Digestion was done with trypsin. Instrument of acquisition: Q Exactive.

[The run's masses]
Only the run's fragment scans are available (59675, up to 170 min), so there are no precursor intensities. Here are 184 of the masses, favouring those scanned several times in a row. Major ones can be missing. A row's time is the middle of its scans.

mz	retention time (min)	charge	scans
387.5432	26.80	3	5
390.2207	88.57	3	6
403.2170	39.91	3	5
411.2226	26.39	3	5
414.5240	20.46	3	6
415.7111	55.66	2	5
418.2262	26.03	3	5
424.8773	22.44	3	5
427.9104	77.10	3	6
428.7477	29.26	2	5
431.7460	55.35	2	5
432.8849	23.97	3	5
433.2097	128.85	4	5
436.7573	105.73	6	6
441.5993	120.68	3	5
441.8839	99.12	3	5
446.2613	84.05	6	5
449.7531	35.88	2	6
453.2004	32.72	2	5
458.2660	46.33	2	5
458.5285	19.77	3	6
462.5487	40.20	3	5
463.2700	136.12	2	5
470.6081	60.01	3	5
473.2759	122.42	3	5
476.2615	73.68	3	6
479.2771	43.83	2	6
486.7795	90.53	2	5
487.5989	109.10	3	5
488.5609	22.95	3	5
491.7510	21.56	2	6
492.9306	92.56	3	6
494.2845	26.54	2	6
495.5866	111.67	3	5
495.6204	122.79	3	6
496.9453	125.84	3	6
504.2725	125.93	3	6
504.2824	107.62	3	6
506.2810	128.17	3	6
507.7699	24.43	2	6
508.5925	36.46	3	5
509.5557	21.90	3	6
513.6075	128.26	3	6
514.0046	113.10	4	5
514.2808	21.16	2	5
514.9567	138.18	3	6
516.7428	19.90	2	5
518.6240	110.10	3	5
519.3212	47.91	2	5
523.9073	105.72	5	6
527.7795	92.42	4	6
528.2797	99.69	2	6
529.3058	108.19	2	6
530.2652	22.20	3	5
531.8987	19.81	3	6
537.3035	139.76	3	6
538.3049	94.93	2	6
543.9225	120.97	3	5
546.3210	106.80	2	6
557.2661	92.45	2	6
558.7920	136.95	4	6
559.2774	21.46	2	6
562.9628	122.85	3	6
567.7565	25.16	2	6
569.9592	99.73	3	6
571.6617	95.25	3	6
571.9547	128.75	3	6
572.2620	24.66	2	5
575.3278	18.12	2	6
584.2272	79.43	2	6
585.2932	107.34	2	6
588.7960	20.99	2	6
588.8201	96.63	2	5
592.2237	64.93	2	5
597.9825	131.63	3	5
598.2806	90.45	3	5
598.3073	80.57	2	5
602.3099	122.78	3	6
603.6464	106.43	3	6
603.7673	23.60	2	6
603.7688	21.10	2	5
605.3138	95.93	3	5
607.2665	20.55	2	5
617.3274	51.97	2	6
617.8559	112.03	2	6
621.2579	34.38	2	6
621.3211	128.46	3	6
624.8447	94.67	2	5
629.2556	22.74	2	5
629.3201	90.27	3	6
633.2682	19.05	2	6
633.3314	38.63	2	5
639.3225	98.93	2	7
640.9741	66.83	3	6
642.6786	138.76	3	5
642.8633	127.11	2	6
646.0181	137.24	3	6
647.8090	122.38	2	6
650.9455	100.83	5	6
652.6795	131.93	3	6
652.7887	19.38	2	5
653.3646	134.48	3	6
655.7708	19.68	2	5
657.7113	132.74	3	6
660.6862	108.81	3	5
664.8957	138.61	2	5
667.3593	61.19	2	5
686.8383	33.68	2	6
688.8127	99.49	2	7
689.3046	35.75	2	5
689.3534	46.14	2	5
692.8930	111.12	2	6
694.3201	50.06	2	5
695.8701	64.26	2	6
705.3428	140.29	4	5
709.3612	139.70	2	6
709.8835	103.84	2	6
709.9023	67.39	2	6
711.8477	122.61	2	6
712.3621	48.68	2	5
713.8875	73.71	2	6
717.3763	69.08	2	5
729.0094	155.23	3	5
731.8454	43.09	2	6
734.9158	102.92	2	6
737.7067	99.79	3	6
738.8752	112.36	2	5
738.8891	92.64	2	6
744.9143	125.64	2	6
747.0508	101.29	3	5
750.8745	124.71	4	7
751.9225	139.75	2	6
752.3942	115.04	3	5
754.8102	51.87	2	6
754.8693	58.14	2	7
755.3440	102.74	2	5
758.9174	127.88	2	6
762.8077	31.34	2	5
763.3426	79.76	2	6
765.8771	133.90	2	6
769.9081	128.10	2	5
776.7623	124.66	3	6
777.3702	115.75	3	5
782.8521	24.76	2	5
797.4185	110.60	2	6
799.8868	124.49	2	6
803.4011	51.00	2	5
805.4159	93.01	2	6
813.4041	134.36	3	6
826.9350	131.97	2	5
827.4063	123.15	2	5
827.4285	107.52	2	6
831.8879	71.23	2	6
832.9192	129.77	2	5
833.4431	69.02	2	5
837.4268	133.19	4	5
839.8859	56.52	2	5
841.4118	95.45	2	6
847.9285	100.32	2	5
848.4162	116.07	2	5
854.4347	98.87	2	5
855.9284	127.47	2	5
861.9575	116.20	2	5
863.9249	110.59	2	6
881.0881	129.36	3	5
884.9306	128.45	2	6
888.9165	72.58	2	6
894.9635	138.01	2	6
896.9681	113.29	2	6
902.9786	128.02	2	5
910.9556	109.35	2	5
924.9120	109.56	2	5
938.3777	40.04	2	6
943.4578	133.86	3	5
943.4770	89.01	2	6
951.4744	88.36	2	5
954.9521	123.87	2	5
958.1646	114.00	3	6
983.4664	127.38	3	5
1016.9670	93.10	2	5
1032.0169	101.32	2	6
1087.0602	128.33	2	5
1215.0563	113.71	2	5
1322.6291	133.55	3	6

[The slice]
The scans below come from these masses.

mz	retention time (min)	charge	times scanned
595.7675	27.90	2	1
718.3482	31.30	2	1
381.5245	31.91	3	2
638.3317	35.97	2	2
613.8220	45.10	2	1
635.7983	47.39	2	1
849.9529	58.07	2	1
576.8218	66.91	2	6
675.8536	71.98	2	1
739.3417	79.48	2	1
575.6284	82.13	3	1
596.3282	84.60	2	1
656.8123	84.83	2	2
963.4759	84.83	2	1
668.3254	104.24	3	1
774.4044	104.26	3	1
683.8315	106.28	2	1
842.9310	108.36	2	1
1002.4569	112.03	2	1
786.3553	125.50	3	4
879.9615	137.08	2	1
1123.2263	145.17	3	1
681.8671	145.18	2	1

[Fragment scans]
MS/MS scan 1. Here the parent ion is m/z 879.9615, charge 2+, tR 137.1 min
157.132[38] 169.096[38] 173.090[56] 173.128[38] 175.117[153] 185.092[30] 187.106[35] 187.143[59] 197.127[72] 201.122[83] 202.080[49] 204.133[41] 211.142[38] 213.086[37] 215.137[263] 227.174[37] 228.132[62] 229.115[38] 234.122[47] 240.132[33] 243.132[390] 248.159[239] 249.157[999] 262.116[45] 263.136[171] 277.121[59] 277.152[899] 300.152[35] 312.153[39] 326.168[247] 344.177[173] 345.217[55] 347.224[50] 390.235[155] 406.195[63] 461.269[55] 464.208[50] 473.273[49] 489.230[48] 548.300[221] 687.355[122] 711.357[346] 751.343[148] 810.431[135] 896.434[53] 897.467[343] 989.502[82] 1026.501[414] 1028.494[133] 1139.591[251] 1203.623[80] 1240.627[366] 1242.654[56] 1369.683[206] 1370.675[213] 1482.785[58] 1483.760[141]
Peptide call: LYLETLESVYSNVTK, probability 99%
Annotated peaks:
157.132[38] [?] 169.096[38] [int SV-18] 173.090[56] [?] 173.128[38] [int VT-28] 175.117[153] [?] 185.092[30] [?] 187.106[35] [int SV] 187.143[59] [int TL-28] 197.127[72] [int TL-18] 201.122[83] [int VT] 202.080[49] [int SN] 204.133[41] [?] 211.142[38] [?] 213.086[37] [?] 215.137[263] [int TL] 227.174[37] [?] 228.132[62] [?] 229.115[38] [?] 234.122[47] [?] 240.132[33] [?] 243.132[390] [int LE] 248.159[239] [y2] 249.157[999] [a2] 262.116[45] [?] 263.136[171] [int VY] 277.121[59] [?] 277.152[899] [b2] 300.152[35] [?] 312.153[39] [?] 326.168[247] [int LET-18] 344.177[173] [int LET] 345.217[55] [?] 347.224[50] [y3] 390.235[155] [b3] 406.195[63] [int YLE] 461.269[55] [y4] 464.208[50] [int VYSN] 473.273[49] [?] 489.230[48] [?] 548.300[221] [y5] 687.355[122] [?] 711.357[346] [y6] 751.343[148] [?] 810.431[135] [y7] 896.434[53] [?] 897.467[343] [y8] 989.502[82] [?] 1026.501[414] [y9] 1028.494[133] [?] 1139.591[251] [y10] 1203.623[80] [?] 1240.627[366] [y11] 1242.654[56] [?] 1369.683[206] [y12] 1370.675[213] [y12 M+1] 1482.785[58] [y13] 1483.760[141] [?]

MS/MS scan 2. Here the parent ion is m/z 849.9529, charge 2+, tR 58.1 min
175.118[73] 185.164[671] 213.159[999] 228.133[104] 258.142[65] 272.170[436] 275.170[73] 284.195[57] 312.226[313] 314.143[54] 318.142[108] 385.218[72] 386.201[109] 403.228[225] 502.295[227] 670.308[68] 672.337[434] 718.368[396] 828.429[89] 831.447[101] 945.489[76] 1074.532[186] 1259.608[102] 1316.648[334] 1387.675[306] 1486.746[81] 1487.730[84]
Peptide call: VIVAGGQENISEVQQK, probability 99%
Annotated peaks:
175.118[73] [?] 185.164[671] [a2] 213.159[999] [b2] 228.133[104] [int NI] 258.142[65] [y2-17] 272.170[436] [?] 275.170[73] [y2] 284.195[57] [int IVA] 312.226[313] [b3] 314.143[54] [int AGGQ] 318.142[108] [?] 385.218[72] [y3-18] 386.201[109] [y3-17] 403.228[225] [y3] 502.295[227] [y4] 670.308[68] [?] 672.337[434] [?] 718.368[396] [y6] 828.429[89] [?] 831.447[101] [y7] 945.489[76] [y8] 1074.532[186] [y9] 1259.608[102] [y11] 1316.648[334] [y12] 1387.675[306] [y13] 1486.746[81] [y14] 1487.730[84] [?]

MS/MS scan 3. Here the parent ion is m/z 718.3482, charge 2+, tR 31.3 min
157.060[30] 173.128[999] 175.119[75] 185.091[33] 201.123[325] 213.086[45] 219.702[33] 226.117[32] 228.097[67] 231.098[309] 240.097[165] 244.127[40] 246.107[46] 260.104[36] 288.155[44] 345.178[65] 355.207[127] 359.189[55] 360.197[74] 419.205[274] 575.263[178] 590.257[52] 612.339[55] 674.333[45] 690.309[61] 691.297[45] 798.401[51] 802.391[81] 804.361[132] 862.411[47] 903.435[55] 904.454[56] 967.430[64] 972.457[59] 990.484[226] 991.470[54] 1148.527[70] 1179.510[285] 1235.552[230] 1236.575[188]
Peptide call: TVSSASTGAVTDKPD, probability 99%
Annotated peaks:
157.060[30] [?] 173.128[999] [a2] 175.119[75] [?] 185.091[33] [?] 201.123[325] [b2] 213.086[45] [y2-18] 219.702[33] [?] 226.117[32] [?] 228.097[67] [int SSA-18] 231.098[309] [y2] 240.097[165] [?] 244.127[40] [int DK] 246.107[46] [int SSA] 260.104[36] [?] 288.155[44] [b3] 345.178[65] [int TDK] 355.207[127] [?] 359.189[55] [y3] 360.197[74] [?] 419.205[274] [?] 575.263[178] [y5] 590.257[52] [?] 612.339[55] [?] 674.333[45] [y6] 690.309[61] [?] 691.297[45] [?] 798.401[51] [?] 802.391[81] [y8] 804.361[132] [?] 862.411[47] [?] 903.435[55] [y9] 904.454[56] [?] 967.430[64] [?] 972.457[59] [y10-18] 990.484[226] [y10] 991.470[54] [?] 1148.527[70] [y12] 1179.510[285] [?] 1235.552[230] [y13] 1236.575[188] [?]

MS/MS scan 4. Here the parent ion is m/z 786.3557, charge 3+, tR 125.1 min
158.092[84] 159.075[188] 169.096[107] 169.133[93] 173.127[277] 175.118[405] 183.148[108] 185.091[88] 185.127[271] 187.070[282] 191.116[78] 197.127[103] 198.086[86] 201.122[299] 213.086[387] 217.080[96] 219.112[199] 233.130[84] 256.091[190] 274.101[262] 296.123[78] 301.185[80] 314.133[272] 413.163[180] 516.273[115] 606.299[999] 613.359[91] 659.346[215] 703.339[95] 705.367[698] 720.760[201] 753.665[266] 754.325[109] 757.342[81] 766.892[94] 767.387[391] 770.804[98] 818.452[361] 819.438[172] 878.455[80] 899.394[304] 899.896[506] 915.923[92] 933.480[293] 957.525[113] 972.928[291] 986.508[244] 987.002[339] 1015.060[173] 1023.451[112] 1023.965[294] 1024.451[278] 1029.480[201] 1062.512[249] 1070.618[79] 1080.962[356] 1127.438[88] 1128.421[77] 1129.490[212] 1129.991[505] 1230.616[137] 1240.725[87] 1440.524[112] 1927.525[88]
Peptide call: VPDTFGNDVC[+57.0215]PAEDIVGTLC[+57.0215]R plus a sodium ion in place of a proton (+21.982 Da), site not determined, probability 90%
Annotated peaks:
158.092[84] [y1-17] 159.075[188] [?] 169.096[107] [?] 169.133[93] [a2] 173.127[277] [?] 175.118[405] [y1] 183.148[108] [?] 185.091[88] [?] 185.127[271] [?] 187.070[282] [?] 191.116[78] [?] 197.127[103] [b2] 198.086[86] [?] 201.122[299] [?] 213.086[387] [?] 217.080[96] [?] 219.112[199] [?] 233.130[84] [?] 256.091[190] [?] 274.101[262] [?] 296.123[78] [int PDT-18] 301.185[80] [?] 314.133[272] [int PDT] 413.163[180] [int PAED] 516.273[115] [?] 606.299[999] [y5] 613.359[91] [?] 659.346[215] [?] 703.339[95] [?] 705.367[698] [y6] 720.760[201] [?] 753.665[266] [?] 754.325[109] [?] 757.342[81] [?] 766.892[94] [?] 767.387[391] [?] 770.804[98] [?] 818.452[361] [y7] 819.438[172] [?] 878.455[80] [?] 899.394[304] [y16(2+)] 899.896[506] [y16(2+) M+1] 915.923[92] [?] 933.480[293] [y8] 957.525[113] [?] 972.928[291] [y17(2+)] 986.508[244] [?] 987.002[339] [?] 1015.060[173] [?] 1023.451[112] [y18(2+)] 1023.965[294] [?] 1024.451[278] [?] 1029.480[201] [?] 1062.512[249] [y9] 1070.618[79] [?] 1080.962[356] [y19(2+)] 1127.438[88] [b10] 1128.421[77] [?] 1129.490[212] [y20(2+)] 1129.991[505] [y20(2+) M+1] 1230.616[137] [y11] 1240.725[87] [?] 1440.524[112] [?] 1927.525[88] [?]

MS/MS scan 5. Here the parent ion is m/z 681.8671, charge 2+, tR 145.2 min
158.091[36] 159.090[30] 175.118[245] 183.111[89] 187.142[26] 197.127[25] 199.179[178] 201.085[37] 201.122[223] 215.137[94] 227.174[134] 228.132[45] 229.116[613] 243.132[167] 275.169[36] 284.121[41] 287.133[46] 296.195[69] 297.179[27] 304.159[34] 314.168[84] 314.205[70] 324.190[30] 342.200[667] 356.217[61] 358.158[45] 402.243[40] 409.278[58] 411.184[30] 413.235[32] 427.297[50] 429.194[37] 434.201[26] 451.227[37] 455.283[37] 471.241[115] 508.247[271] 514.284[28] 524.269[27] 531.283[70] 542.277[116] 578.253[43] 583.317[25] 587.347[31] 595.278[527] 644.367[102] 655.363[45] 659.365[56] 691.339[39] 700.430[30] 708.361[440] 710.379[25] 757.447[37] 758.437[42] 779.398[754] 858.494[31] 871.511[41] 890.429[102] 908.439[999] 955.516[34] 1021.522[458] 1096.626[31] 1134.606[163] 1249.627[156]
Peptide call: DIIE[+14.0157]GLEKFER, probability 65%
Annotated peaks:
158.091[36] [y1-17] 159.090[30] [?] 175.118[245] [y1] 183.111[89] [?] 187.142[26] [?] 197.127[25] [?] 199.179[178] [?] 201.085[37] [?] 201.122[223] [a2] 215.137[94] [?] 227.174[134] [?] 228.132[45] [?] 229.116[613] [b2] 243.132[167] [?] 275.169[36] [?] 284.121[41] [?] 287.133[46] [y2-17] 296.195[69] [?] 297.179[27] [?] 304.159[34] [y2] 314.168[84] [int IE[+14.0157]G] 314.205[70] [a3] 324.190[30] [b3-18] 342.200[667] [b3] 356.217[61] [?] 358.158[45] [?] 402.243[40] [?] 409.278[58] [?] 411.184[30] [?] 413.235[32] [?] 427.297[50] [?] 429.194[37] [?] 434.201[26] [y3-17] 451.227[37] [y3] 455.283[37] [?] 471.241[115] [?] 508.247[271] [?] 514.284[28] [a5] 524.269[27] [b5-18] 531.283[70] [?] 542.277[116] [b5] 578.253[43] [?] 583.317[25] [?] 587.347[31] [?] 595.278[527] [?] 644.367[102] [?] 655.363[45] [b6] 659.365[56] [?] 691.339[39] [y5-17] 700.430[30] [?] 708.361[440] [y5] 710.379[25] [?] 757.447[37] [?] 758.437[42] [?] 779.398[754] [?] 858.494[31] [?] 871.511[41] [?] 890.429[102] [?] 908.439[999] [?] 955.516[34] [?] 1021.522[458] [y8] 1096.626[31] [?] 1134.606[163] [y9] 1249.627[156] [?]

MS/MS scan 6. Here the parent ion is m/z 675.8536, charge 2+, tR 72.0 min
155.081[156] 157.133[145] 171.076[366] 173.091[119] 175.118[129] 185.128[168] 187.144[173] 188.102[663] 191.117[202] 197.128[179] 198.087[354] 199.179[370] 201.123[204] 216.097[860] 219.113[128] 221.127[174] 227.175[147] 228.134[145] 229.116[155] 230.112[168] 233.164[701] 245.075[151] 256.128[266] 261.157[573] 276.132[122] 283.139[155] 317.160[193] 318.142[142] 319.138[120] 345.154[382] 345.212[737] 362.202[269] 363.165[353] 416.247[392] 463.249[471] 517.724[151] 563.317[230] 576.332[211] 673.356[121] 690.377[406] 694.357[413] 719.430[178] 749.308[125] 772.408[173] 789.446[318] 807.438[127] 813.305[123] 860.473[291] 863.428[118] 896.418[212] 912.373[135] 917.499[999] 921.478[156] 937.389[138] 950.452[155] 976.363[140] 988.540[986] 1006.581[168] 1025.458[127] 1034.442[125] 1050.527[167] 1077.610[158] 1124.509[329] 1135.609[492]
Peptide call: NTFAGAVNLTTNK, probability 99%
Annotated peaks:
155.081[156] [?] 157.133[145] [?] 171.076[366] [?] 173.091[119] [?] 175.118[129] [?] 185.128[168] [?] 187.144[173] [?] 188.102[663] [a2] 191.117[202] [int FA-28] 197.128[179] [?] 198.087[354] [b2-18] 199.179[370] [?] 201.123[204] [?] 216.097[860] [b2] 219.113[128] [int FA] 221.127[174] [?] 227.175[147] [?] 228.134[145] [int NL] 229.116[155] [?] 230.112[168] [?] 233.164[701] [?] 245.075[151] [?] 256.128[266] [?] 261.157[573] [y2] 276.132[122] [int FAG] 283.139[155] [?] 317.160[193] [?] 318.142[142] [?] 319.138[120] [?] 345.154[382] [b3-18] 345.212[737] [?] 362.202[269] [y3] 363.165[353] [b3] 416.247[392] [?] 463.249[471] [y4] 517.724[151] [?] 563.317[230] [?] 576.332[211] [y5] 673.356[121] [y6-17] 690.377[406] [y6] 694.357[413] [?] 719.430[178] [?] 749.308[125] [?] 772.408[173] [?] 789.446[318] [y7] 807.438[127] [?] 813.305[123] [?] 860.473[291] [y8] 863.428[118] [?] 896.418[212] [?] 912.373[135] [?] 917.499[999] [y9] 921.478[156] [?] 937.389[138] [?] 950.452[155] [?] 976.363[140] [?] 988.540[986] [y10] 1006.581[168] [?] 1025.458[127] [?] 1034.442[125] [?] 1050.527[167] [?] 1077.610[158] [?] 1124.509[329] [?] 1135.609[492] [y11]

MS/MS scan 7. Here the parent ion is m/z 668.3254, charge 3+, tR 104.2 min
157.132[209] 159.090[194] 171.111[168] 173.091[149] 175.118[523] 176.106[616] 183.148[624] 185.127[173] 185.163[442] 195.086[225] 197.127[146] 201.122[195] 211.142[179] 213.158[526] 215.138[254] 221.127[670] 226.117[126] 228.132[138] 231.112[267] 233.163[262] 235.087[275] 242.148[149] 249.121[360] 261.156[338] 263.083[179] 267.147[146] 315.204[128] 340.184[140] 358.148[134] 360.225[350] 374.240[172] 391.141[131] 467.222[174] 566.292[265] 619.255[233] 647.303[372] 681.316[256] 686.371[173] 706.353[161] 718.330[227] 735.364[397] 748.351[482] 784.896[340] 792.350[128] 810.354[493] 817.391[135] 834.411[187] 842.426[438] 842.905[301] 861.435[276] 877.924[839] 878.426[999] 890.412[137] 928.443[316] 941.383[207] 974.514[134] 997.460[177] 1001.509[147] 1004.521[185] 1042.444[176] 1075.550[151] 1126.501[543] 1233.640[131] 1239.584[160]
Peptide call: FTADVVDLTGGSSSQEVLR plus a sodium ion in place of a proton (+21.982 Da), site not determined, probability 40%
Annotated peaks:
157.132[209] [?] 159.090[194] [?] 171.111[168] [?] 173.091[149] [?] 175.118[523] [y1] 176.106[616] [?] 183.148[624] [?] 185.127[173] [?] 185.163[442] [?] 195.086[225] [?] 197.127[146] [?] 201.122[195] [?] 211.142[179] [?] 213.158[526] [?] 215.138[254] [?] 221.127[670] [a2] 226.117[126] [?] 228.132[138] [?] 231.112[267] [b2-18] 233.163[262] [?] 235.087[275] [?] 242.148[149] [?] 249.121[360] [b2] 261.156[338] [?] 263.083[179] [?] 267.147[146] [?] 315.204[128] [?] 340.184[140] [?] 358.148[134] [?] 360.225[350] [?] 374.240[172] [?] 391.141[131] [?] 467.222[174] [?] 566.292[265] [?] 619.255[233] [?] 647.303[372] [?] 681.316[256] [?] 686.371[173] [?] 706.353[161] [?] 718.330[227] [?] 735.364[397] [y14(2+)] 748.351[482] [?] 784.896[340] [y15(2+)] 792.350[128] [?] 810.354[493] [?] 817.391[135] [?] 834.411[187] [?] 842.426[438] [y16(2+)] 842.905[301] [?] 861.435[276] [?] 877.924[839] [y17(2+)] 878.426[999] [y17(2+) M+1] 890.412[137] [?] 928.443[316] [y18(2+)] 941.383[207] [?] 974.514[134] [?] 997.460[177] [?] 1001.509[147] [y10-18] 1004.521[185] [?] 1042.444[176] [?] 1075.550[151] [?] 1126.501[543] [?] 1233.640[131] [y12] 1239.584[160] [?]

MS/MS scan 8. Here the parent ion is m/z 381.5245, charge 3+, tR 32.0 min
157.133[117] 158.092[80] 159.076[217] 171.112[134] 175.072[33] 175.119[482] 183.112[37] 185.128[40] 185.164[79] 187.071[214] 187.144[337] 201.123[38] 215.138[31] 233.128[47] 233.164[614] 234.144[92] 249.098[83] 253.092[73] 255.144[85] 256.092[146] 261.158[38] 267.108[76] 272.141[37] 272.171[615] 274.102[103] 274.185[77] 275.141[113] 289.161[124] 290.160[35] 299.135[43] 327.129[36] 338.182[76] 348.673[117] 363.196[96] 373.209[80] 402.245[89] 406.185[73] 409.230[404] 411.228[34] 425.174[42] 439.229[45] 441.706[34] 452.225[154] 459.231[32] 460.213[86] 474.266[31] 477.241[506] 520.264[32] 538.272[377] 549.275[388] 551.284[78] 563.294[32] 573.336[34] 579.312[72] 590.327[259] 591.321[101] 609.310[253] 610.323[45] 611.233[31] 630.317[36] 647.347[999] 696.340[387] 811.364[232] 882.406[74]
Peptide call: FIADSAEHPR, probability 99%
Annotated peaks:
157.133[117] [int IA-28] 158.092[80] [y1-17] 159.076[217] [int SA] 171.112[134] [?] 175.072[33] [?] 175.119[482] [y1] 183.112[37] [?] 185.128[40] [int IA] 185.164[79] [?] 187.071[214] [int AD] 187.144[337] [?] 201.123[38] [?] 215.138[31] [?] 233.128[47] [?] 233.164[614] [a2] 234.144[92] [?] 249.098[83] [int EH-18] 253.092[73] [?] 255.144[85] [y2-17] 256.092[146] [int ADS-18] 261.158[38] [b2] 267.108[76] [int EH] 272.141[37] [?] 272.171[615] [y2] 274.102[103] [int ADS] 274.185[77] [?] 275.141[113] [?] 289.161[124] [?] 290.160[35] [?] 299.135[43] [?] 327.129[36] [?] 338.182[76] [?] 348.673[117] [y6(2+)] 363.196[96] [?] 373.209[80] [?] 402.245[89] [?] 406.185[73] [y7(2+)] 409.230[404] [y3] 411.228[34] [?] 425.174[42] [int SAEH] 439.229[45] [?] 441.706[34] [y8(2+)] 452.225[154] [?] 459.231[32] [?] 460.213[86] [?] 474.266[31] [?] 477.241[506] [?] 520.264[32] [y4-18] 538.272[377] [y4] 549.275[388] [?] 551.284[78] [?] 563.294[32] [?] 573.336[34] [?] 579.312[72] [?] 590.327[259] [?] 591.321[101] [?] 609.310[253] [y5] 610.323[45] [?] 611.233[31] [?] 630.317[36] [?] 647.347[999] [?] 696.340[387] [y6] 811.364[232] [y7] 882.406[74] [y8]

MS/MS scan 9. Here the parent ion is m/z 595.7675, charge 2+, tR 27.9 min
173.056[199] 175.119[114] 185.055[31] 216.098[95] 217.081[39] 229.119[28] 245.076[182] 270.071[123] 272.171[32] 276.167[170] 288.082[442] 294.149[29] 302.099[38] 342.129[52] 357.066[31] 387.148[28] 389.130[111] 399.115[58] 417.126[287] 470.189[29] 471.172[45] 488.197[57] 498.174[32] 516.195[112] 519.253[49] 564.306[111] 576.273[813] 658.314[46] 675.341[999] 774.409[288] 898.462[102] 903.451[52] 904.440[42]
Peptide call: DGDEVVGNETR, probability 99%
Annotated peaks:
173.056[199] [b2] 175.119[114] [y1] 185.055[31] [?] 216.098[95] [?] 217.081[39] [int DE-28] 229.119[28] [int EV] 245.076[182] [int DE] 270.071[123] [b3-18] 272.171[32] [?] 276.167[170] [y2] 288.082[442] [b3] 294.149[29] [?] 302.099[38] [int GDE] 342.129[52] [?] 357.066[31] [?] 387.148[28] [?] 389.130[111] [a4] 399.115[58] [b4-18] 417.126[287] [b4] 470.189[29] [?] 471.172[45] [?] 488.197[57] [a5] 498.174[32] [?] 516.195[112] [b5] 519.253[49] [y4] 564.306[111] [?] 576.273[813] [y5] 658.314[46] [y6-17] 675.341[999] [y6] 774.409[288] [y7] 898.462[102] [?] 903.451[52] [y8] 904.440[42] [?]

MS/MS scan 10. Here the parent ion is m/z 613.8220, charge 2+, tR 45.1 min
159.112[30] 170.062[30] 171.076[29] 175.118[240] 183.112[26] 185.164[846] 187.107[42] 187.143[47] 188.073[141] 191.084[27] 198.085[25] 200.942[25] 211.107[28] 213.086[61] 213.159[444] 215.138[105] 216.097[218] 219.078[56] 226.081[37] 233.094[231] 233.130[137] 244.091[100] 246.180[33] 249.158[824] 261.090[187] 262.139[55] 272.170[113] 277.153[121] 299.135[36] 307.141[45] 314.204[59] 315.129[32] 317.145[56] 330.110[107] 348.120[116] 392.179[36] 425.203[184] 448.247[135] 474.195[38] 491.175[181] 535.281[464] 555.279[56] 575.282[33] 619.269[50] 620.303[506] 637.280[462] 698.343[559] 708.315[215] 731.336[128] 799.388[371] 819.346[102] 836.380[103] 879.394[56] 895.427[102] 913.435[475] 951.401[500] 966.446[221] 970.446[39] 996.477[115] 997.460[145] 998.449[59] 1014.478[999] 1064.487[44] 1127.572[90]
Peptide call: VLTNTYSSSVR, probability 99%
Annotated peaks:
159.112[30] [int SV-28] 170.062[30] [?] 171.076[29] [?] 175.118[240] [y1] 183.112[26] [?] 185.164[846] [a2] 187.107[42] [int SV] 187.143[47] [int LT-28] 188.073[141] [?] 191.084[27] [?] 198.085[25] [int TN-18] 200.942[25] [?] 211.107[28] [?] 213.086[61] [?] 213.159[444] [b2] 215.138[105] [int LT] 216.097[218] [int TN] 219.078[56] [?] 226.081[37] [?] 233.094[231] [?] 233.130[137] [?] 244.091[100] [?] 246.180[33] [?] 249.158[824] [?] 261.090[187] [?] 262.139[55] [?] 272.170[113] [?] 277.153[121] [?] 299.135[36] [int TNT-18] 307.141[45] [?] 314.204[59] [b3] 315.129[32] [?] 317.145[56] [int TNT] 330.110[107] [?] 348.120[116] [?] 392.179[36] [?] 425.203[184] [?] 448.247[135] [y4] 474.195[38] [?] 491.175[181] [?] 535.281[464] [y5] 555.279[56] [y10-18(2+)] 575.282[33] [?] 619.269[50] [?] 620.303[506] [?] 637.280[462] [?] 698.343[559] [y6] 708.315[215] [?] 731.336[128] [?] 799.388[371] [y7] 819.346[102] [?] 836.380[103] [?] 879.394[56] [?] 895.427[102] [y8-18] 913.435[475] [y8] 951.401[500] [?] 966.446[221] [?] 970.446[39] [?] 996.477[115] [y9-18] 997.460[145] [y9-17] 998.449[59] [?] 1014.478[999] [y9] 1064.487[44] [?] 1127.572[90] [y10]

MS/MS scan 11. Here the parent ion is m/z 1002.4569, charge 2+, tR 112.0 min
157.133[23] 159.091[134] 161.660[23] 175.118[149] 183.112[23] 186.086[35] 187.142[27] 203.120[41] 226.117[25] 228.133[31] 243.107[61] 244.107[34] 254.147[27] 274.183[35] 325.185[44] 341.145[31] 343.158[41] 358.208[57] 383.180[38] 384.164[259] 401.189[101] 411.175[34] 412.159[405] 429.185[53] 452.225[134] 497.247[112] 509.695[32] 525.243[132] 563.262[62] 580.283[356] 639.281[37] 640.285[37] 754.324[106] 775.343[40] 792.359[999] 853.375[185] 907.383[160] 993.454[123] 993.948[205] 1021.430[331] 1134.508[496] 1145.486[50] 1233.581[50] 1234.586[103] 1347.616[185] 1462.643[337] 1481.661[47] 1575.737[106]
Peptide call: QGGWIDNVLNDPDQGGYR, probability 90%
Annotated peaks:
157.133[23] [?] 159.091[134] [Imm-W] 161.660[23] [?] 175.118[149] [y1] 183.112[23] [?] 186.086[35] [b2] 187.142[27] [?] 203.120[41] [?] 226.117[25] [?] 228.133[31] [int LN] 243.107[61] [b3] 244.107[34] [int GW] 254.147[27] [?] 274.183[35] [?] 325.185[44] [?] 341.145[31] [int PDQ] 343.158[41] [int IDN] 358.208[57] [?] 383.180[38] [?] 384.164[259] [?] 401.189[101] [a4] 411.175[34] [b4-18] 412.159[405] [b4-17] 429.185[53] [b4] 452.225[134] [y4] 497.247[112] [?] 509.695[32] [?] 525.243[132] [b5-17] 563.262[62] [y5-17] 580.283[356] [y5] 639.281[37] [b6-18] 640.285[37] [?] 754.324[106] [?] 775.343[40] [y7-17] 792.359[999] [y7] 853.375[185] [b8-17] 907.383[160] [y8] 993.454[123] [parent-18(2+)] 993.948[205] [parent-17(2+)] 1021.430[331] [y9] 1134.508[496] [y10] 1145.486[50] [?] 1233.581[50] [y11] 1234.586[103] [?] 1347.616[185] [y12] 1462.643[337] [y13] 1481.661[47] [?] 1575.737[106] [y14]

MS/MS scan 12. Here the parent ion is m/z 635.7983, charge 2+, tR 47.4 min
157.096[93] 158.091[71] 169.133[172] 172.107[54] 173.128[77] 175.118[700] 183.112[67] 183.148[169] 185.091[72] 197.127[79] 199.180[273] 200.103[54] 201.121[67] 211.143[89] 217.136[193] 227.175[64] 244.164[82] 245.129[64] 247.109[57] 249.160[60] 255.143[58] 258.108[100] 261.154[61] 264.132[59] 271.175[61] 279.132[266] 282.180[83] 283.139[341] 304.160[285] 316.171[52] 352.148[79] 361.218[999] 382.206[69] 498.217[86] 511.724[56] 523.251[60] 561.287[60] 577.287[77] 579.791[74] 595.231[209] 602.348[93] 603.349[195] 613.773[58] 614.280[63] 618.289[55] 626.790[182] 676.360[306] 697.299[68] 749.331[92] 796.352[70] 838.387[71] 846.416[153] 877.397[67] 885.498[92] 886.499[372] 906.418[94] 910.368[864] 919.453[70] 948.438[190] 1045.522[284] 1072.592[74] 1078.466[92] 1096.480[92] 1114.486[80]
Peptide call: VTEQDISDVSR + a sodium ion in place of a proton (+21.982 Da) (site open), probability 90%
Annotated peaks:
157.096[93] [?] 158.091[71] [y1-17] 169.133[172] [?] 172.107[54] [?] 173.128[77] [a2] 175.118[700] [y1] 183.112[67] [b2-18] 183.148[169] [?] 185.091[72] [?] 197.127[79] [?] 199.180[273] [?] 200.103[54] [?] 201.121[67] [b2] 211.143[89] [?] 217.136[193] [?] 227.175[64] [?] 244.164[82] [?] 245.129[64] [y2-17] 247.109[57] [?] 249.160[60] [?] 255.143[58] [?] 258.108[100] [?] 261.154[61] [?] 264.132[59] [?] 271.175[61] [?] 279.132[266] [?] 282.180[83] [?] 283.139[341] [?] 304.160[285] [?] 316.171[52] [?] 352.148[79] [b3] 361.218[999] [y3] 382.206[69] [?] 498.217[86] [?] 511.724[56] [?] 523.251[60] [?] 561.287[60] [?] 577.287[77] [?] 579.791[74] [?] 595.231[209] [b5] 602.348[93] [?] 603.349[195] [?] 613.773[58] [?] 614.280[63] [?] 618.289[55] [?] 626.790[182] [parent-18(2+)] 676.360[306] [y6] 697.299[68] [?] 749.331[92] [?] 796.352[70] [?] 838.387[71] [?] 846.416[153] [?] 877.397[67] [?] 885.498[92] [?] 886.499[372] [?] 906.418[94] [?] 910.368[864] [b8] 919.453[70] [y8] 948.438[190] [?] 1045.522[284] [?] 1072.592[74] [?] 1078.466[92] [b10-18] 1096.480[92] [b10] 1114.486[80] [?]

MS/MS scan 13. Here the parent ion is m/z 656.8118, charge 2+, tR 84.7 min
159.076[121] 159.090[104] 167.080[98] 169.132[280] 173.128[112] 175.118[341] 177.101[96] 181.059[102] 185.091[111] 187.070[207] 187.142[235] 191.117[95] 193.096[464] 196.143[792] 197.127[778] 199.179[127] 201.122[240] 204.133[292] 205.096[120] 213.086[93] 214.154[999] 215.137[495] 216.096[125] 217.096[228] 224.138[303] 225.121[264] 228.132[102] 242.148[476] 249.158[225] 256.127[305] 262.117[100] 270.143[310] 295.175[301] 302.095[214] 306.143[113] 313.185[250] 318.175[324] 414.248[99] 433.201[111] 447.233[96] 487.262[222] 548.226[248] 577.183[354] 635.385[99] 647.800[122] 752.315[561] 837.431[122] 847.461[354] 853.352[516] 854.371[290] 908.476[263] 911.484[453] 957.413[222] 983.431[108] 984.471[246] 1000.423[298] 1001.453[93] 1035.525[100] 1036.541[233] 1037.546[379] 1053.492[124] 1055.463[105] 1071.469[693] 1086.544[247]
Peptide call: QIAFTGFDDNGK, probability 99%
Annotated peaks:
159.076[121] [?] 159.090[104] [?] 167.080[98] [?] 169.132[280] [?] 173.128[112] [?] 175.118[341] [?] 177.101[96] [?] 181.059[102] [?] 185.091[111] [?] 187.070[207] [?] 187.142[235] [?] 191.117[95] [?] 193.096[464] [?] 196.143[792] [?] 197.127[778] [?] 199.179[127] [?] 201.122[240] [?] 204.133[292] [y2] 205.096[120] [?] 213.086[93] [?] 214.154[999] [a2] 215.137[495] [?] 216.096[125] [?] 217.096[228] [?] 224.138[303] [b2-18] 225.121[264] [b2-17] 228.132[102] [?] 242.148[476] [b2] 249.158[225] [?] 256.127[305] [?] 262.117[100] [?] 270.143[310] [?] 295.175[301] [b3-18] 302.095[214] [?] 306.143[113] [int FTG] 313.185[250] [b3] 318.175[324] [y3] 414.248[99] [?] 433.201[111] [y4] 447.233[96] [?] 487.262[222] [?] 548.226[248] [y5] 577.183[354] [?] 635.385[99] [?] 647.800[122] [parent-18(2+)] 752.315[561] [y7] 837.431[122] [?] 847.461[354] [?] 853.352[516] [?] 854.371[290] [?] 908.476[263] [?] 911.484[453] [?] 957.413[222] [?] 983.431[108] [?] 984.471[246] [?] 1000.423[298] [y9] 1001.453[93] [?] 1035.525[100] [?] 1036.541[233] [?] 1037.546[379] [?] 1053.492[124] [?] 1055.463[105] [?] 1071.469[693] [y10] 1086.544[247] [?]

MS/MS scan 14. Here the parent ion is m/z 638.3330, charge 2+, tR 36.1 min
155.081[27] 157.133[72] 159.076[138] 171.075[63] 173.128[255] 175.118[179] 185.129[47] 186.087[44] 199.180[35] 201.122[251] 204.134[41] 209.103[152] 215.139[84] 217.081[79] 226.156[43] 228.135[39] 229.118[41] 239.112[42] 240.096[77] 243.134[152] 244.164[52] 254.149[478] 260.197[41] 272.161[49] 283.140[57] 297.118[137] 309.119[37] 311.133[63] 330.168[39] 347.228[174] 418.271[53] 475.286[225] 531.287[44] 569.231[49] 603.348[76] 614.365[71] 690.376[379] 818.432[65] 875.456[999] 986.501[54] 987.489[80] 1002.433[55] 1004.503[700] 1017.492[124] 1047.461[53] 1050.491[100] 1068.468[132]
Peptide call: ASIEGQSQGASLK, probability 99%
Annotated peaks:
155.081[27] [?] 157.133[72] [?] 159.076[138] [b2] 171.075[63] [?] 173.128[255] [int SI-28] 175.118[179] [?] 185.129[47] [?] 186.087[44] [int GQ] 199.180[35] [?] 201.122[251] [int SI] 204.134[41] [?] 209.103[152] [?] 215.139[84] [int IE-28] 217.081[79] [?] 226.156[43] [?] 228.135[39] [?] 229.118[41] [?] 239.112[42] [?] 240.096[77] [?] 243.134[152] [int IE] 244.164[52] [a3] 254.149[478] [b3-18] 260.197[41] [y2] 272.161[49] [b3] 283.140[57] [?] 297.118[137] [?] 309.119[37] [?] 311.133[63] [?] 330.168[39] [int SIE] 347.228[174] [y3] 418.271[53] [y4] 475.286[225] [y5] 531.287[44] [?] 569.231[49] [?] 603.348[76] [y6] 614.365[71] [?] 690.376[379] [y7] 818.432[65] [y8] 875.456[999] [y9] 986.501[54] [y10-18] 987.489[80] [y10-17] 1002.433[55] [?] 1004.503[700] [y10] 1017.492[124] [?] 1047.461[53] [?] 1050.491[100] [?] 1068.468[132] [?]

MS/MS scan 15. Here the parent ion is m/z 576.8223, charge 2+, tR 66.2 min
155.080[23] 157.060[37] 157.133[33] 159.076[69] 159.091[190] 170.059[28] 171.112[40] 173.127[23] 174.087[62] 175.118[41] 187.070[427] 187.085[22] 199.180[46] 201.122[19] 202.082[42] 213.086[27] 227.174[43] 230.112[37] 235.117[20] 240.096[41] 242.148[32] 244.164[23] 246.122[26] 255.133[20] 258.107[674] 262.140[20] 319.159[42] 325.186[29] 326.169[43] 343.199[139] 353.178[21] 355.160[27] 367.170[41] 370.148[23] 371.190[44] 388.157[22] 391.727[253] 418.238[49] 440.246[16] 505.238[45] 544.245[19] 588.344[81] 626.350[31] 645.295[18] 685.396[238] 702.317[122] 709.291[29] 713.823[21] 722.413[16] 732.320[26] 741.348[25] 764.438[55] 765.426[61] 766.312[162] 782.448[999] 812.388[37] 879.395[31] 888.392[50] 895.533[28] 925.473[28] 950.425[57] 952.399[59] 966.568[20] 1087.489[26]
Peptide call: GEALPPGIGVSR, probability 99%
Annotated peaks:
155.080[23] [int PG] 157.060[37] [?] 157.133[33] [?] 159.076[69] [a2] 159.091[190] [?] 170.059[28] [?] 171.112[40] [int GI] 173.127[23] [?] 174.087[62] [?] 175.118[41] [y1] 187.070[427] [b2] 187.085[22] [?] 199.180[46] [?] 201.122[19] [?] 202.082[42] [?] 213.086[27] [?] 227.174[43] [?] 230.112[37] [a3] 235.117[20] [?] 240.096[41] [b3-18] 242.148[32] [?] 244.164[23] [?] 246.122[26] [?] 255.133[20] [?] 258.107[674] [b3] 262.140[20] [?] 319.159[42] [?] 325.186[29] [int PGIG] 326.169[43] [?] 343.199[139] [y7(2+)] 353.178[21] [b4-18] 355.160[27] [?] 367.170[41] [?] 370.148[23] [?] 371.190[44] [b4] 388.157[22] [?] 391.727[253] [y8(2+)] 418.238[49] [y4] 440.246[16] [?] 505.238[45] [?] 544.245[19] [?] 588.344[81] [y6] 626.350[31] [?] 645.295[18] [?] 685.396[238] [y7] 702.317[122] [?] 709.291[29] [?] 713.823[21] [?] 722.413[16] [?] 732.320[26] [?] 741.348[25] [?] 764.438[55] [y8-18] 765.426[61] [y8-17] 766.312[162] [?] 782.448[999] [y8] 812.388[37] [?] 879.395[31] [?] 888.392[50] [?] 895.533[28] [y9] 925.473[28] [?] 950.425[57] [?] 952.399[59] [?] 966.568[20] [y10] 1087.489[26] [?]

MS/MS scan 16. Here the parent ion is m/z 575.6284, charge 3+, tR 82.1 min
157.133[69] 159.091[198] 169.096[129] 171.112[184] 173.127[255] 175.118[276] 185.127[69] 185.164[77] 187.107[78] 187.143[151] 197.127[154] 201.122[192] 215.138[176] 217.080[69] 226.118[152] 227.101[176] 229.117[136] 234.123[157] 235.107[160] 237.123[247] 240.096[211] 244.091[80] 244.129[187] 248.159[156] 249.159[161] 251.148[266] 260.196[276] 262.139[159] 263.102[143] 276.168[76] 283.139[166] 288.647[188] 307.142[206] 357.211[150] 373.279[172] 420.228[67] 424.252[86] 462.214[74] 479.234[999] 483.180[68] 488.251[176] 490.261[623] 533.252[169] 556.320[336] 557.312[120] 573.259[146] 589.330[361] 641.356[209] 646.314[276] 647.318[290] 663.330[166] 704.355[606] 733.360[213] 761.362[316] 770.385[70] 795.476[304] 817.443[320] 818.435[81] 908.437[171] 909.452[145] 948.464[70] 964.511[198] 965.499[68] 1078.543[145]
Peptide call: LHGGNPANFLDVGGGATK, probability 99%
Annotated peaks:
157.133[69] [?] 159.091[198] [?] 169.096[129] [?] 171.112[184] [?] 173.127[255] [?] 175.118[276] [?] 185.127[69] [?] 185.164[77] [?] 187.107[78] [?] 187.143[151] [?] 197.127[154] [?] 201.122[192] [?] 215.138[176] [?] 217.080[69] [?] 226.118[152] [?] 227.101[176] [?] 229.117[136] [?] 234.123[157] [?] 235.107[160] [?] 237.123[247] [y6-17(2+)] 240.096[211] [?] 244.091[80] [?] 244.129[187] [?] 248.159[156] [y2] 249.159[161] [?] 251.148[266] [b2] 260.196[276] [?] 262.139[159] [?] 263.102[143] [?] 276.168[76] [?] 283.139[166] [int NPA] 288.647[188] [b6(2+)] 307.142[206] [?] 357.211[150] [?] 373.279[172] [?] 420.228[67] [?] 424.252[86] [?] 462.214[74] [b5-17] 479.234[999] [b5] 483.180[68] [?] 488.251[176] [?] 490.261[623] [y6] 533.252[169] [?] 556.320[336] [?] 557.312[120] [?] 573.259[146] [?] 589.330[361] [y7] 641.356[209] [?] 646.314[276] [?] 647.318[290] [b7] 663.330[166] [?] 704.355[606] [y8] 733.360[213] [?] 761.362[316] [b8] 770.385[70] [?] 795.476[304] [?] 817.443[320] [y9] 818.435[81] [?] 908.437[171] [b9] 909.452[145] [?] 948.464[70] [?] 964.511[198] [y10] 965.499[68] [?] 1078.543[145] [y11]

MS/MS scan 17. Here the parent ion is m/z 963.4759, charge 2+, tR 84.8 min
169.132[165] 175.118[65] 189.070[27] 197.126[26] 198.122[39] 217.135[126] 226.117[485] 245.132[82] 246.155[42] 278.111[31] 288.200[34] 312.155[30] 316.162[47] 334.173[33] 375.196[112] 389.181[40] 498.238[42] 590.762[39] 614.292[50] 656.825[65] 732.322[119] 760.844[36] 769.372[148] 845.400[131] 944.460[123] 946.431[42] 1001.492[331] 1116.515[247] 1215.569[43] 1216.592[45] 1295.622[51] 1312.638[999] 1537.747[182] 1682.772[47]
Peptide call: LMGSPQPVDGVINGADEAR, probability 99%
Annotated peaks:
169.132[165] [int PV-28] 175.118[65] [y1] 189.070[27] [int MG] 197.126[26] [int PV] 198.122[39] [int PQ-28] 217.135[126] [a2] 226.117[485] [int PQ] 245.132[82] [b2] 246.155[42] [y2] 278.111[31] [?] 288.200[34] [?] 312.155[30] [int PVD] 316.162[47] [?] 334.173[33] [?] 375.196[112] [y3] 389.181[40] [b4] 498.238[42] [?] 590.762[39] [?] 614.292[50] [b6] 656.825[65] [y13(2+)] 732.322[119] [y7] 760.844[36] [?] 769.372[148] [y15(2+)] 845.400[131] [y8] 944.460[123] [y9] 946.431[42] [?] 1001.492[331] [y10] 1116.515[247] [y11] 1215.569[43] [y12] 1216.592[45] [?] 1295.622[51] [y13-17] 1312.638[999] [y13] 1537.747[182] [y15] 1682.772[47] [?]

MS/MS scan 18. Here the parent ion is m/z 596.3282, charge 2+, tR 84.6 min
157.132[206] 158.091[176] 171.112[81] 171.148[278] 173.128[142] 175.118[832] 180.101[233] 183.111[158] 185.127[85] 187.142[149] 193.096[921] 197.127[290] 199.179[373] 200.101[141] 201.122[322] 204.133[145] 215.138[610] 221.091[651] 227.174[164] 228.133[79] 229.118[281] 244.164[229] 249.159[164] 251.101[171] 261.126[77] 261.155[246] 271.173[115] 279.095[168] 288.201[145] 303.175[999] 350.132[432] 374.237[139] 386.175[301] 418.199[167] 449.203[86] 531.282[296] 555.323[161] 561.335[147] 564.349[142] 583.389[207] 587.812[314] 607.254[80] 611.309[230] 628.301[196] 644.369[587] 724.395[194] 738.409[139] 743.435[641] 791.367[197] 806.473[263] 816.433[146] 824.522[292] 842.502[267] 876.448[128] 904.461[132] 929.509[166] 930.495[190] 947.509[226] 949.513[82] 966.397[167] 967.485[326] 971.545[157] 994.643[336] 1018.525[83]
Peptide call: GYEVVLIDQR, probability 90%
Annotated peaks:
157.132[206] [?] 158.091[176] [y1-17] 171.112[81] [?] 171.148[278] [?] 173.128[142] [?] 175.118[832] [y1] 180.101[233] [?] 183.111[158] [?] 185.127[85] [?] 187.142[149] [?] 193.096[921] [a2] 197.127[290] [?] 199.179[373] [int LI-28] 200.101[141] [?] 201.122[322] [int EV-28] 204.133[145] [?] 215.138[610] [?] 221.091[651] [b2] 227.174[164] [int LI] 228.133[79] [?] 229.118[281] [int EV] 244.164[229] [?] 249.159[164] [?] 251.101[171] [?] 261.126[77] [?] 261.155[246] [?] 271.173[115] [?] 279.095[168] [?] 288.201[145] [?] 303.175[999] [y2] 350.132[432] [b3] 374.237[139] [?] 386.175[301] [?] 418.199[167] [y3] 449.203[86] [b4] 531.282[296] [y4] 555.323[161] [?] 561.335[147] [?] 564.349[142] [?] 583.389[207] [?] 587.812[314] [?] 607.254[80] [?] 611.309[230] [?] 628.301[196] [?] 644.369[587] [y5] 724.395[194] [?] 738.409[139] [?] 743.435[641] [y6] 791.367[197] [?] 806.473[263] [?] 816.433[146] [?] 824.522[292] [?] 842.502[267] [y7] 876.448[128] [?] 904.461[132] [?] 929.509[166] [?] 930.495[190] [?] 947.509[226] [?] 949.513[82] [?] 966.397[167] [?] 967.485[326] [?] 971.545[157] [y8] 994.643[336] [?] 1018.525[83] [?]

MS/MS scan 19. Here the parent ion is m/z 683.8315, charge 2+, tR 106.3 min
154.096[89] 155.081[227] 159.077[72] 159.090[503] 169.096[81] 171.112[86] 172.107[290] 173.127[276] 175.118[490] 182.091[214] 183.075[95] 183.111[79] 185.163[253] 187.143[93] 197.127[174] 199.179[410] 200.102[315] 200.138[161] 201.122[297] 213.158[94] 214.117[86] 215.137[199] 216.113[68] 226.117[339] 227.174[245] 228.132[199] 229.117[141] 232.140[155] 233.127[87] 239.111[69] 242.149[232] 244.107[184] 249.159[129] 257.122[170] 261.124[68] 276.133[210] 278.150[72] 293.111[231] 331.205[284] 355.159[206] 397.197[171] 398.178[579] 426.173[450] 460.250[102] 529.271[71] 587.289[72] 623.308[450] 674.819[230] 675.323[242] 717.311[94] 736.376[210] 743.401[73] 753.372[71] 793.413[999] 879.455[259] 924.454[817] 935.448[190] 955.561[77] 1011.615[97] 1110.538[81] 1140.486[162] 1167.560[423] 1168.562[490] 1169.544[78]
Peptide call: QAGWMGIYEVGR, probability 99%
Annotated peaks:
154.096[89] [?] 155.081[227] [?] 159.077[72] [?] 159.090[503] [Imm-W] 169.096[81] [?] 171.112[86] [int GI] 172.107[290] [a2] 173.127[276] [?] 175.118[490] [y1] 182.091[214] [b2-18] 183.075[95] [b2-17] 183.111[79] [?] 185.163[253] [?] 187.143[93] [?] 197.127[174] [?] 199.179[410] [?] 200.102[315] [b2] 200.138[161] [?] 201.122[297] [int EV-28] 213.158[94] [?] 214.117[86] [?] 215.137[199] [?] 216.113[68] [int GW-28] 226.117[339] [?] 227.174[245] [?] 228.132[199] [?] 229.117[141] [int EV] 232.140[155] [y2] 233.127[87] [?] 239.111[69] [b3-18] 242.149[232] [?] 244.107[184] [int GW] 249.159[129] [?] 257.122[170] [b3] 261.124[68] [?] 276.133[210] [?] 278.150[72] [?] 293.111[231] [int YE] 331.205[284] [y3] 355.159[206] [?] 397.197[171] [?] 398.178[579] [?] 426.173[450] [b4-17] 460.250[102] [y4] 529.271[71] [?] 587.289[72] [?] 623.308[450] [y5] 674.819[230] [parent-18(2+)] 675.323[242] [parent-17(2+)] 717.311[94] [?] 736.376[210] [?] 743.401[73] [?] 753.372[71] [?] 793.413[999] [y7] 879.455[259] [?] 924.454[817] [y8] 935.448[190] [?] 955.561[77] [?] 1011.615[97] [?] 1110.538[81] [y9] 1140.486[162] [?] 1167.560[423] [y10] 1168.562[490] [y10 M+1] 1169.544[78] [?]

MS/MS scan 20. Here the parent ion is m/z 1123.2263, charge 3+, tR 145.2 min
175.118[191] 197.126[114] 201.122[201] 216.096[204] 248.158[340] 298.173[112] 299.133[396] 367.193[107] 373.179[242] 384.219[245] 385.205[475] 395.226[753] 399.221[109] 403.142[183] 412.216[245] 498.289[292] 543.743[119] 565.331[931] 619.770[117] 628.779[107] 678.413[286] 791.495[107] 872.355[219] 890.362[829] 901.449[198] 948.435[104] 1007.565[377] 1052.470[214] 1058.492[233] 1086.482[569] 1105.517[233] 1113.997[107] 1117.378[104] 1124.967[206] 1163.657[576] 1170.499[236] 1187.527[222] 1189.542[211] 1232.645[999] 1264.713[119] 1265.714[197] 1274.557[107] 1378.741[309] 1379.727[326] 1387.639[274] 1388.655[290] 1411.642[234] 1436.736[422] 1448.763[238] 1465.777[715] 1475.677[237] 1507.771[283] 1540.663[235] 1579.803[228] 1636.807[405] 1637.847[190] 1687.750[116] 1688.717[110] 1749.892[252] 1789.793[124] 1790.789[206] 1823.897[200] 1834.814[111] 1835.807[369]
Peptide call: RTDM[+15.9949]EGPSPVTSLSAEDISNTGVTDLIGLFTK, probability 99%
Annotated peaks:
175.118[191] [?] 197.126[114] [int PV] 201.122[201] [int VT] 216.096[204] [int NT] 248.158[340] [y2] 298.173[112] [int PVT] 299.133[396] [?] 367.193[107] [?] 373.179[242] [b3] 384.219[245] [?] 385.205[475] [int SPVT] 395.226[753] [y3] 399.221[109] [int DLIG] 403.142[183] [int SAED] 412.216[245] [?] 498.289[292] [int PVTSL] 543.743[119] [b10(2+)] 565.331[931] [y5] 619.770[117] [?] 628.779[107] [b12-18(2+)] 678.413[286] [y6] 791.495[107] [y7] 872.355[219] [b8-18] 890.362[829] [b8] 901.449[198] [?] 948.435[104] [?] 1007.565[377] [y9] 1052.470[214] [b20(2+)] 1058.492[233] [a10] 1086.482[569] [b10] 1105.517[233] [?] 1113.997[107] [?] 1117.378[104] [?] 1124.967[206] [?] 1163.657[576] [y11] 1170.499[236] [b11-17] 1187.527[222] [b11] 1189.542[211] [?] 1232.645[999] [?] 1264.713[119] [y12] 1265.714[197] [?] 1274.557[107] [b12] 1378.741[309] [y13] 1379.727[326] [?] 1387.639[274] [b13] 1388.655[290] [?] 1411.642[234] [?] 1436.736[422] [?] 1448.763[238] [y14-17] 1465.777[715] [y14] 1475.677[237] [?] 1507.771[283] [?] 1540.663[235] [?] 1579.803[228] [?] 1636.807[405] [?] 1637.847[190] [?] 1687.750[116] [?] 1688.717[110] [?] 1749.892[252] [?] 1789.793[124] [b17] 1790.789[206] [b17 M+1] 1823.897[200] [?] 1834.814[111] [?] 1835.807[369] [?]

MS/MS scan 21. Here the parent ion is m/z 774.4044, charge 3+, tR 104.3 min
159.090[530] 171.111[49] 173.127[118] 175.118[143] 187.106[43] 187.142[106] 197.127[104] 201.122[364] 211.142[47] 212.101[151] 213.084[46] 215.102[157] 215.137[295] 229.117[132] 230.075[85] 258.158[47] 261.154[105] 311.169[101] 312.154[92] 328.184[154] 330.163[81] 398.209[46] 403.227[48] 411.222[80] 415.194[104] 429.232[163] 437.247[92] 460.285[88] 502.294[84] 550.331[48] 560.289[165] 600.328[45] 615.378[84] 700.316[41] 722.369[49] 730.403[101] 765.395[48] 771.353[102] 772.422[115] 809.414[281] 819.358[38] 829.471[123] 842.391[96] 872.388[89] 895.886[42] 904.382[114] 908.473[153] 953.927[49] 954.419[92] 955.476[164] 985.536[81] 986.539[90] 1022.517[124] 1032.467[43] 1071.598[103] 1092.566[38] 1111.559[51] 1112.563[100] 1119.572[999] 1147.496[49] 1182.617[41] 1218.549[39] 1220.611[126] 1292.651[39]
Peptide call: SIVHILDEQTAGVIAAHAESEK with an M+3 precursor, probability 65%; alternatively SIVHILDEQ[+0.9840]TAGVIAAHAESEK with an M+2 precursor, probability 25%
Annotated peaks (top candidate):
159.090[530] [?] 171.111[49] [?] 173.127[118] [a2] 175.118[143] [?] 187.106[43] [?] 187.142[106] [?] 197.127[104] [?] 201.122[364] [b2] 211.142[47] [?] 212.101[151] [?] 213.084[46] [?] 215.102[157] [?] 215.137[295] [?] 229.117[132] [?] 230.075[85] [?] 258.158[47] [?] 261.154[105] [?] 311.169[101] [?] 312.154[92] [?] 328.184[154] [?] 330.163[81] [?] 398.209[46] [?] 403.227[48] [?] 411.222[80] [?] 415.194[104] [?] 429.232[163] [?] 437.247[92] [b4] 460.285[88] [?] 502.294[84] [?] 550.331[48] [b5] 560.289[165] [b10-17(2+)] 600.328[45] [?] 615.378[84] [?] 700.316[41] [y6] 722.369[49] [?] 730.403[101] [?] 765.395[48] [?] 771.353[102] [y7] 772.422[115] [?] 809.414[281] [?] 819.358[38] [?] 829.471[123] [?] 842.391[96] [y8] 872.388[89] [?] 895.886[42] [?] 904.382[114] [?] 908.473[153] [?] 953.927[49] [?] 954.419[92] [?] 955.476[164] [y9] 985.536[81] [?] 986.539[90] [?] 1022.517[124] [?] 1032.467[43] [?] 1071.598[103] [?] 1092.566[38] [?] 1111.559[51] [y11] 1112.563[100] [y11 M+1] 1119.572[999] [b10-17] 1147.496[49] [?] 1182.617[41] [?] 1218.549[39] [?] 1220.611[126] [?] 1292.651[39] [?]

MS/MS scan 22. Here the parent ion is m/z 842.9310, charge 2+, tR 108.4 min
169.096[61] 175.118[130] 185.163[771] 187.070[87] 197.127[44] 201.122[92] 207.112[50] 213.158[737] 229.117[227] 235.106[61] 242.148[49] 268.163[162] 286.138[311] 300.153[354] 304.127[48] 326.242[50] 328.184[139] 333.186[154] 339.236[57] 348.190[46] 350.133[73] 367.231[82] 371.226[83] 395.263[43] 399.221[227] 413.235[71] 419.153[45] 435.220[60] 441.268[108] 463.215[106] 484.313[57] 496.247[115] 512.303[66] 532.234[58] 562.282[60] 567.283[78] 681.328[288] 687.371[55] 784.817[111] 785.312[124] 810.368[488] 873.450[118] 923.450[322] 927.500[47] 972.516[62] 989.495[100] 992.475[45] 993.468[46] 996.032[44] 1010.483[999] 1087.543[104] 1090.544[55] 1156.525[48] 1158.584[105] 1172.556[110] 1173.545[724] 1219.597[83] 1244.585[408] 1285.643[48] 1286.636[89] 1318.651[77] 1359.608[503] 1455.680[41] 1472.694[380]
Peptide call: LVLDAYSIENAYGTR, probability 99%
Annotated peaks:
169.096[61] [?] 175.118[130] [y1] 185.163[771] [a2] 187.070[87] [int DA] 197.127[44] [?] 201.122[92] [int SI] 207.112[50] [int AY-28] 213.158[737] [b2] 229.117[227] [int LD] 235.106[61] [int AY] 242.148[49] [?] 268.163[162] [?] 286.138[311] [?] 300.153[354] [int LDA] 304.127[48] [?] 326.242[50] [b3] 328.184[139] [int VLD] 333.186[154] [y3] 339.236[57] [?] 348.190[46] [?] 350.133[73] [int DAY] 367.231[82] [?] 371.226[83] [?] 395.263[43] [?] 399.221[227] [int VLDA] 413.235[71] [?] 419.153[45] [?] 435.220[60] [int AYSI] 441.268[108] [b4] 463.215[106] [int LDAY] 484.313[57] [a5] 496.247[115] [y4] 512.303[66] [b5] 532.234[58] [?] 562.282[60] [?] 567.283[78] [y5] 681.328[288] [y6] 687.371[55] [?] 784.817[111] [?] 785.312[124] [?] 810.368[488] [y7] 873.450[118] [?] 923.450[322] [y8] 927.500[47] [?] 972.516[62] [?] 989.495[100] [?] 992.475[45] [y9-18] 993.468[46] [?] 996.032[44] [?] 1010.483[999] [y9] 1087.543[104] [?] 1090.544[55] [?] 1156.525[48] [y10-17] 1158.584[105] [?] 1172.556[110] [?] 1173.545[724] [y10] 1219.597[83] [?] 1244.585[408] [y11] 1285.643[48] [?] 1286.636[89] [?] 1318.651[77] [?] 1359.608[503] [y12] 1455.680[41] [?] 1472.694[380] [y13]

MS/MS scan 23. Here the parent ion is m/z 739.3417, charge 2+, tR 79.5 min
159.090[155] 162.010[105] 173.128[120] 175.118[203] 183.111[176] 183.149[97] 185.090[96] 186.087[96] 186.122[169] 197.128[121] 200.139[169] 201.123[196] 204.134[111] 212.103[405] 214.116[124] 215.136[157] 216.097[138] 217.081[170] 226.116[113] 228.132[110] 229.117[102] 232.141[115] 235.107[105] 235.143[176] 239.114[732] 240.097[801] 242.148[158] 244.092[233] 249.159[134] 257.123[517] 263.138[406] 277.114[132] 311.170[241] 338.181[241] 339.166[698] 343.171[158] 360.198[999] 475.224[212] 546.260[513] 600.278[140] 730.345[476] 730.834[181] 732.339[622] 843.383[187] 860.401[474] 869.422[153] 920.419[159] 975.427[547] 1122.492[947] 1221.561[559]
Peptide call: QQVFDQWADQGR, probability 99%
Annotated peaks:
159.090[155] [Imm-W] 162.010[105] [?] 173.128[120] [?] 175.118[203] [y1] 183.111[176] [?] 183.149[97] [?] 185.090[96] [?] 186.087[96] [int QG] 186.122[169] [?] 197.128[121] [?] 200.139[169] [int QV-28] 201.123[196] [?] 204.134[111] [?] 212.103[405] [?] 214.116[124] [?] 215.136[157] [?] 216.097[138] [int DQ-28] 217.081[170] [?] 226.116[113] [?] 228.132[110] [int QV] 229.117[102] [?] 232.141[115] [y2] 235.107[105] [?] 235.143[176] [?] 239.114[732] [b2-18] 240.097[801] [b2-17] 242.148[158] [?] 244.092[233] [int DQ] 249.159[134] [?] 257.123[517] [b2] 263.138[406] [?] 277.114[132] [?] 311.170[241] [?] 338.181[241] [b3-18] 339.166[698] [b3-17] 343.171[158] [y3-17] 360.198[999] [y3] 475.224[212] [y4] 546.260[513] [y5] 600.278[140] [b5-18] 730.345[476] [?] 730.834[181] [parent-17(2+)] 732.339[622] [y6] 843.383[187] [?] 860.401[474] [y7] 869.422[153] [?] 920.419[159] [?] 975.427[547] [y8] 1122.492[947] [y9] 1221.561[559] [y10]

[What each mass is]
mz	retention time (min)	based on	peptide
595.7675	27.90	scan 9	DGDEVVGNETR
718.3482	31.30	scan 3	TVSSASTGAVTDKPD
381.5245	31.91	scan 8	FIADSAEHPR
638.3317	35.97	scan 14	ASIEGQSQGASLK
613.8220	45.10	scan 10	VLTNTYSSSVR
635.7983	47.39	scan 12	VTEQDISDVSR with a sodium ion in place of a proton (+21.982 Da) (unlocalised)
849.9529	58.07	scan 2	VIVAGGQENISEVQQK
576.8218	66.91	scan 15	GEALPPGIGVSR
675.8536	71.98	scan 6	NTFAGAVNLTTNK
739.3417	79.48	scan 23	QQVFDQWADQGR
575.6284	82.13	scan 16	LHGGNPANFLDVGGGATK
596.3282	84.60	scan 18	GYEVVLIDQR
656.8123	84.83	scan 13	QIAFTGFDDNGK
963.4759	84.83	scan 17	LMGSPQPVDGVINGADEAR
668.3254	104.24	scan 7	FTADVVDLTGGSSSQEVLR and a sodium ion in place of a proton (+21.982 Da), position not fixed by the fragments (only a guess)
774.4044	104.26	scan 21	SIVHILDEQTAGVIAAHAESEK with an M+3 precursor (uncertain)
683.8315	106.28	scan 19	QAGWMGIYEVGR
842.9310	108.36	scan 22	LVLDAYSIENAYGTR
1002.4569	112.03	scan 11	QGGWIDNVLNDPDQGGYR
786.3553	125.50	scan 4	VPDTFGNDVC[+57.0215]PAEDIVGTLC[+57.0215]R with a sodium ion in place of a proton (+21.982 Da); the site is not settled
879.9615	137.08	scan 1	LYLETLESVYSNVTK
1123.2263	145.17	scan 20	RTDM[+15.9949]EGPSPVTSLSAEDISNTGVTDLIGLFTK
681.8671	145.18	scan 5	DIIE[+14.0157]GLEKFER (uncertain)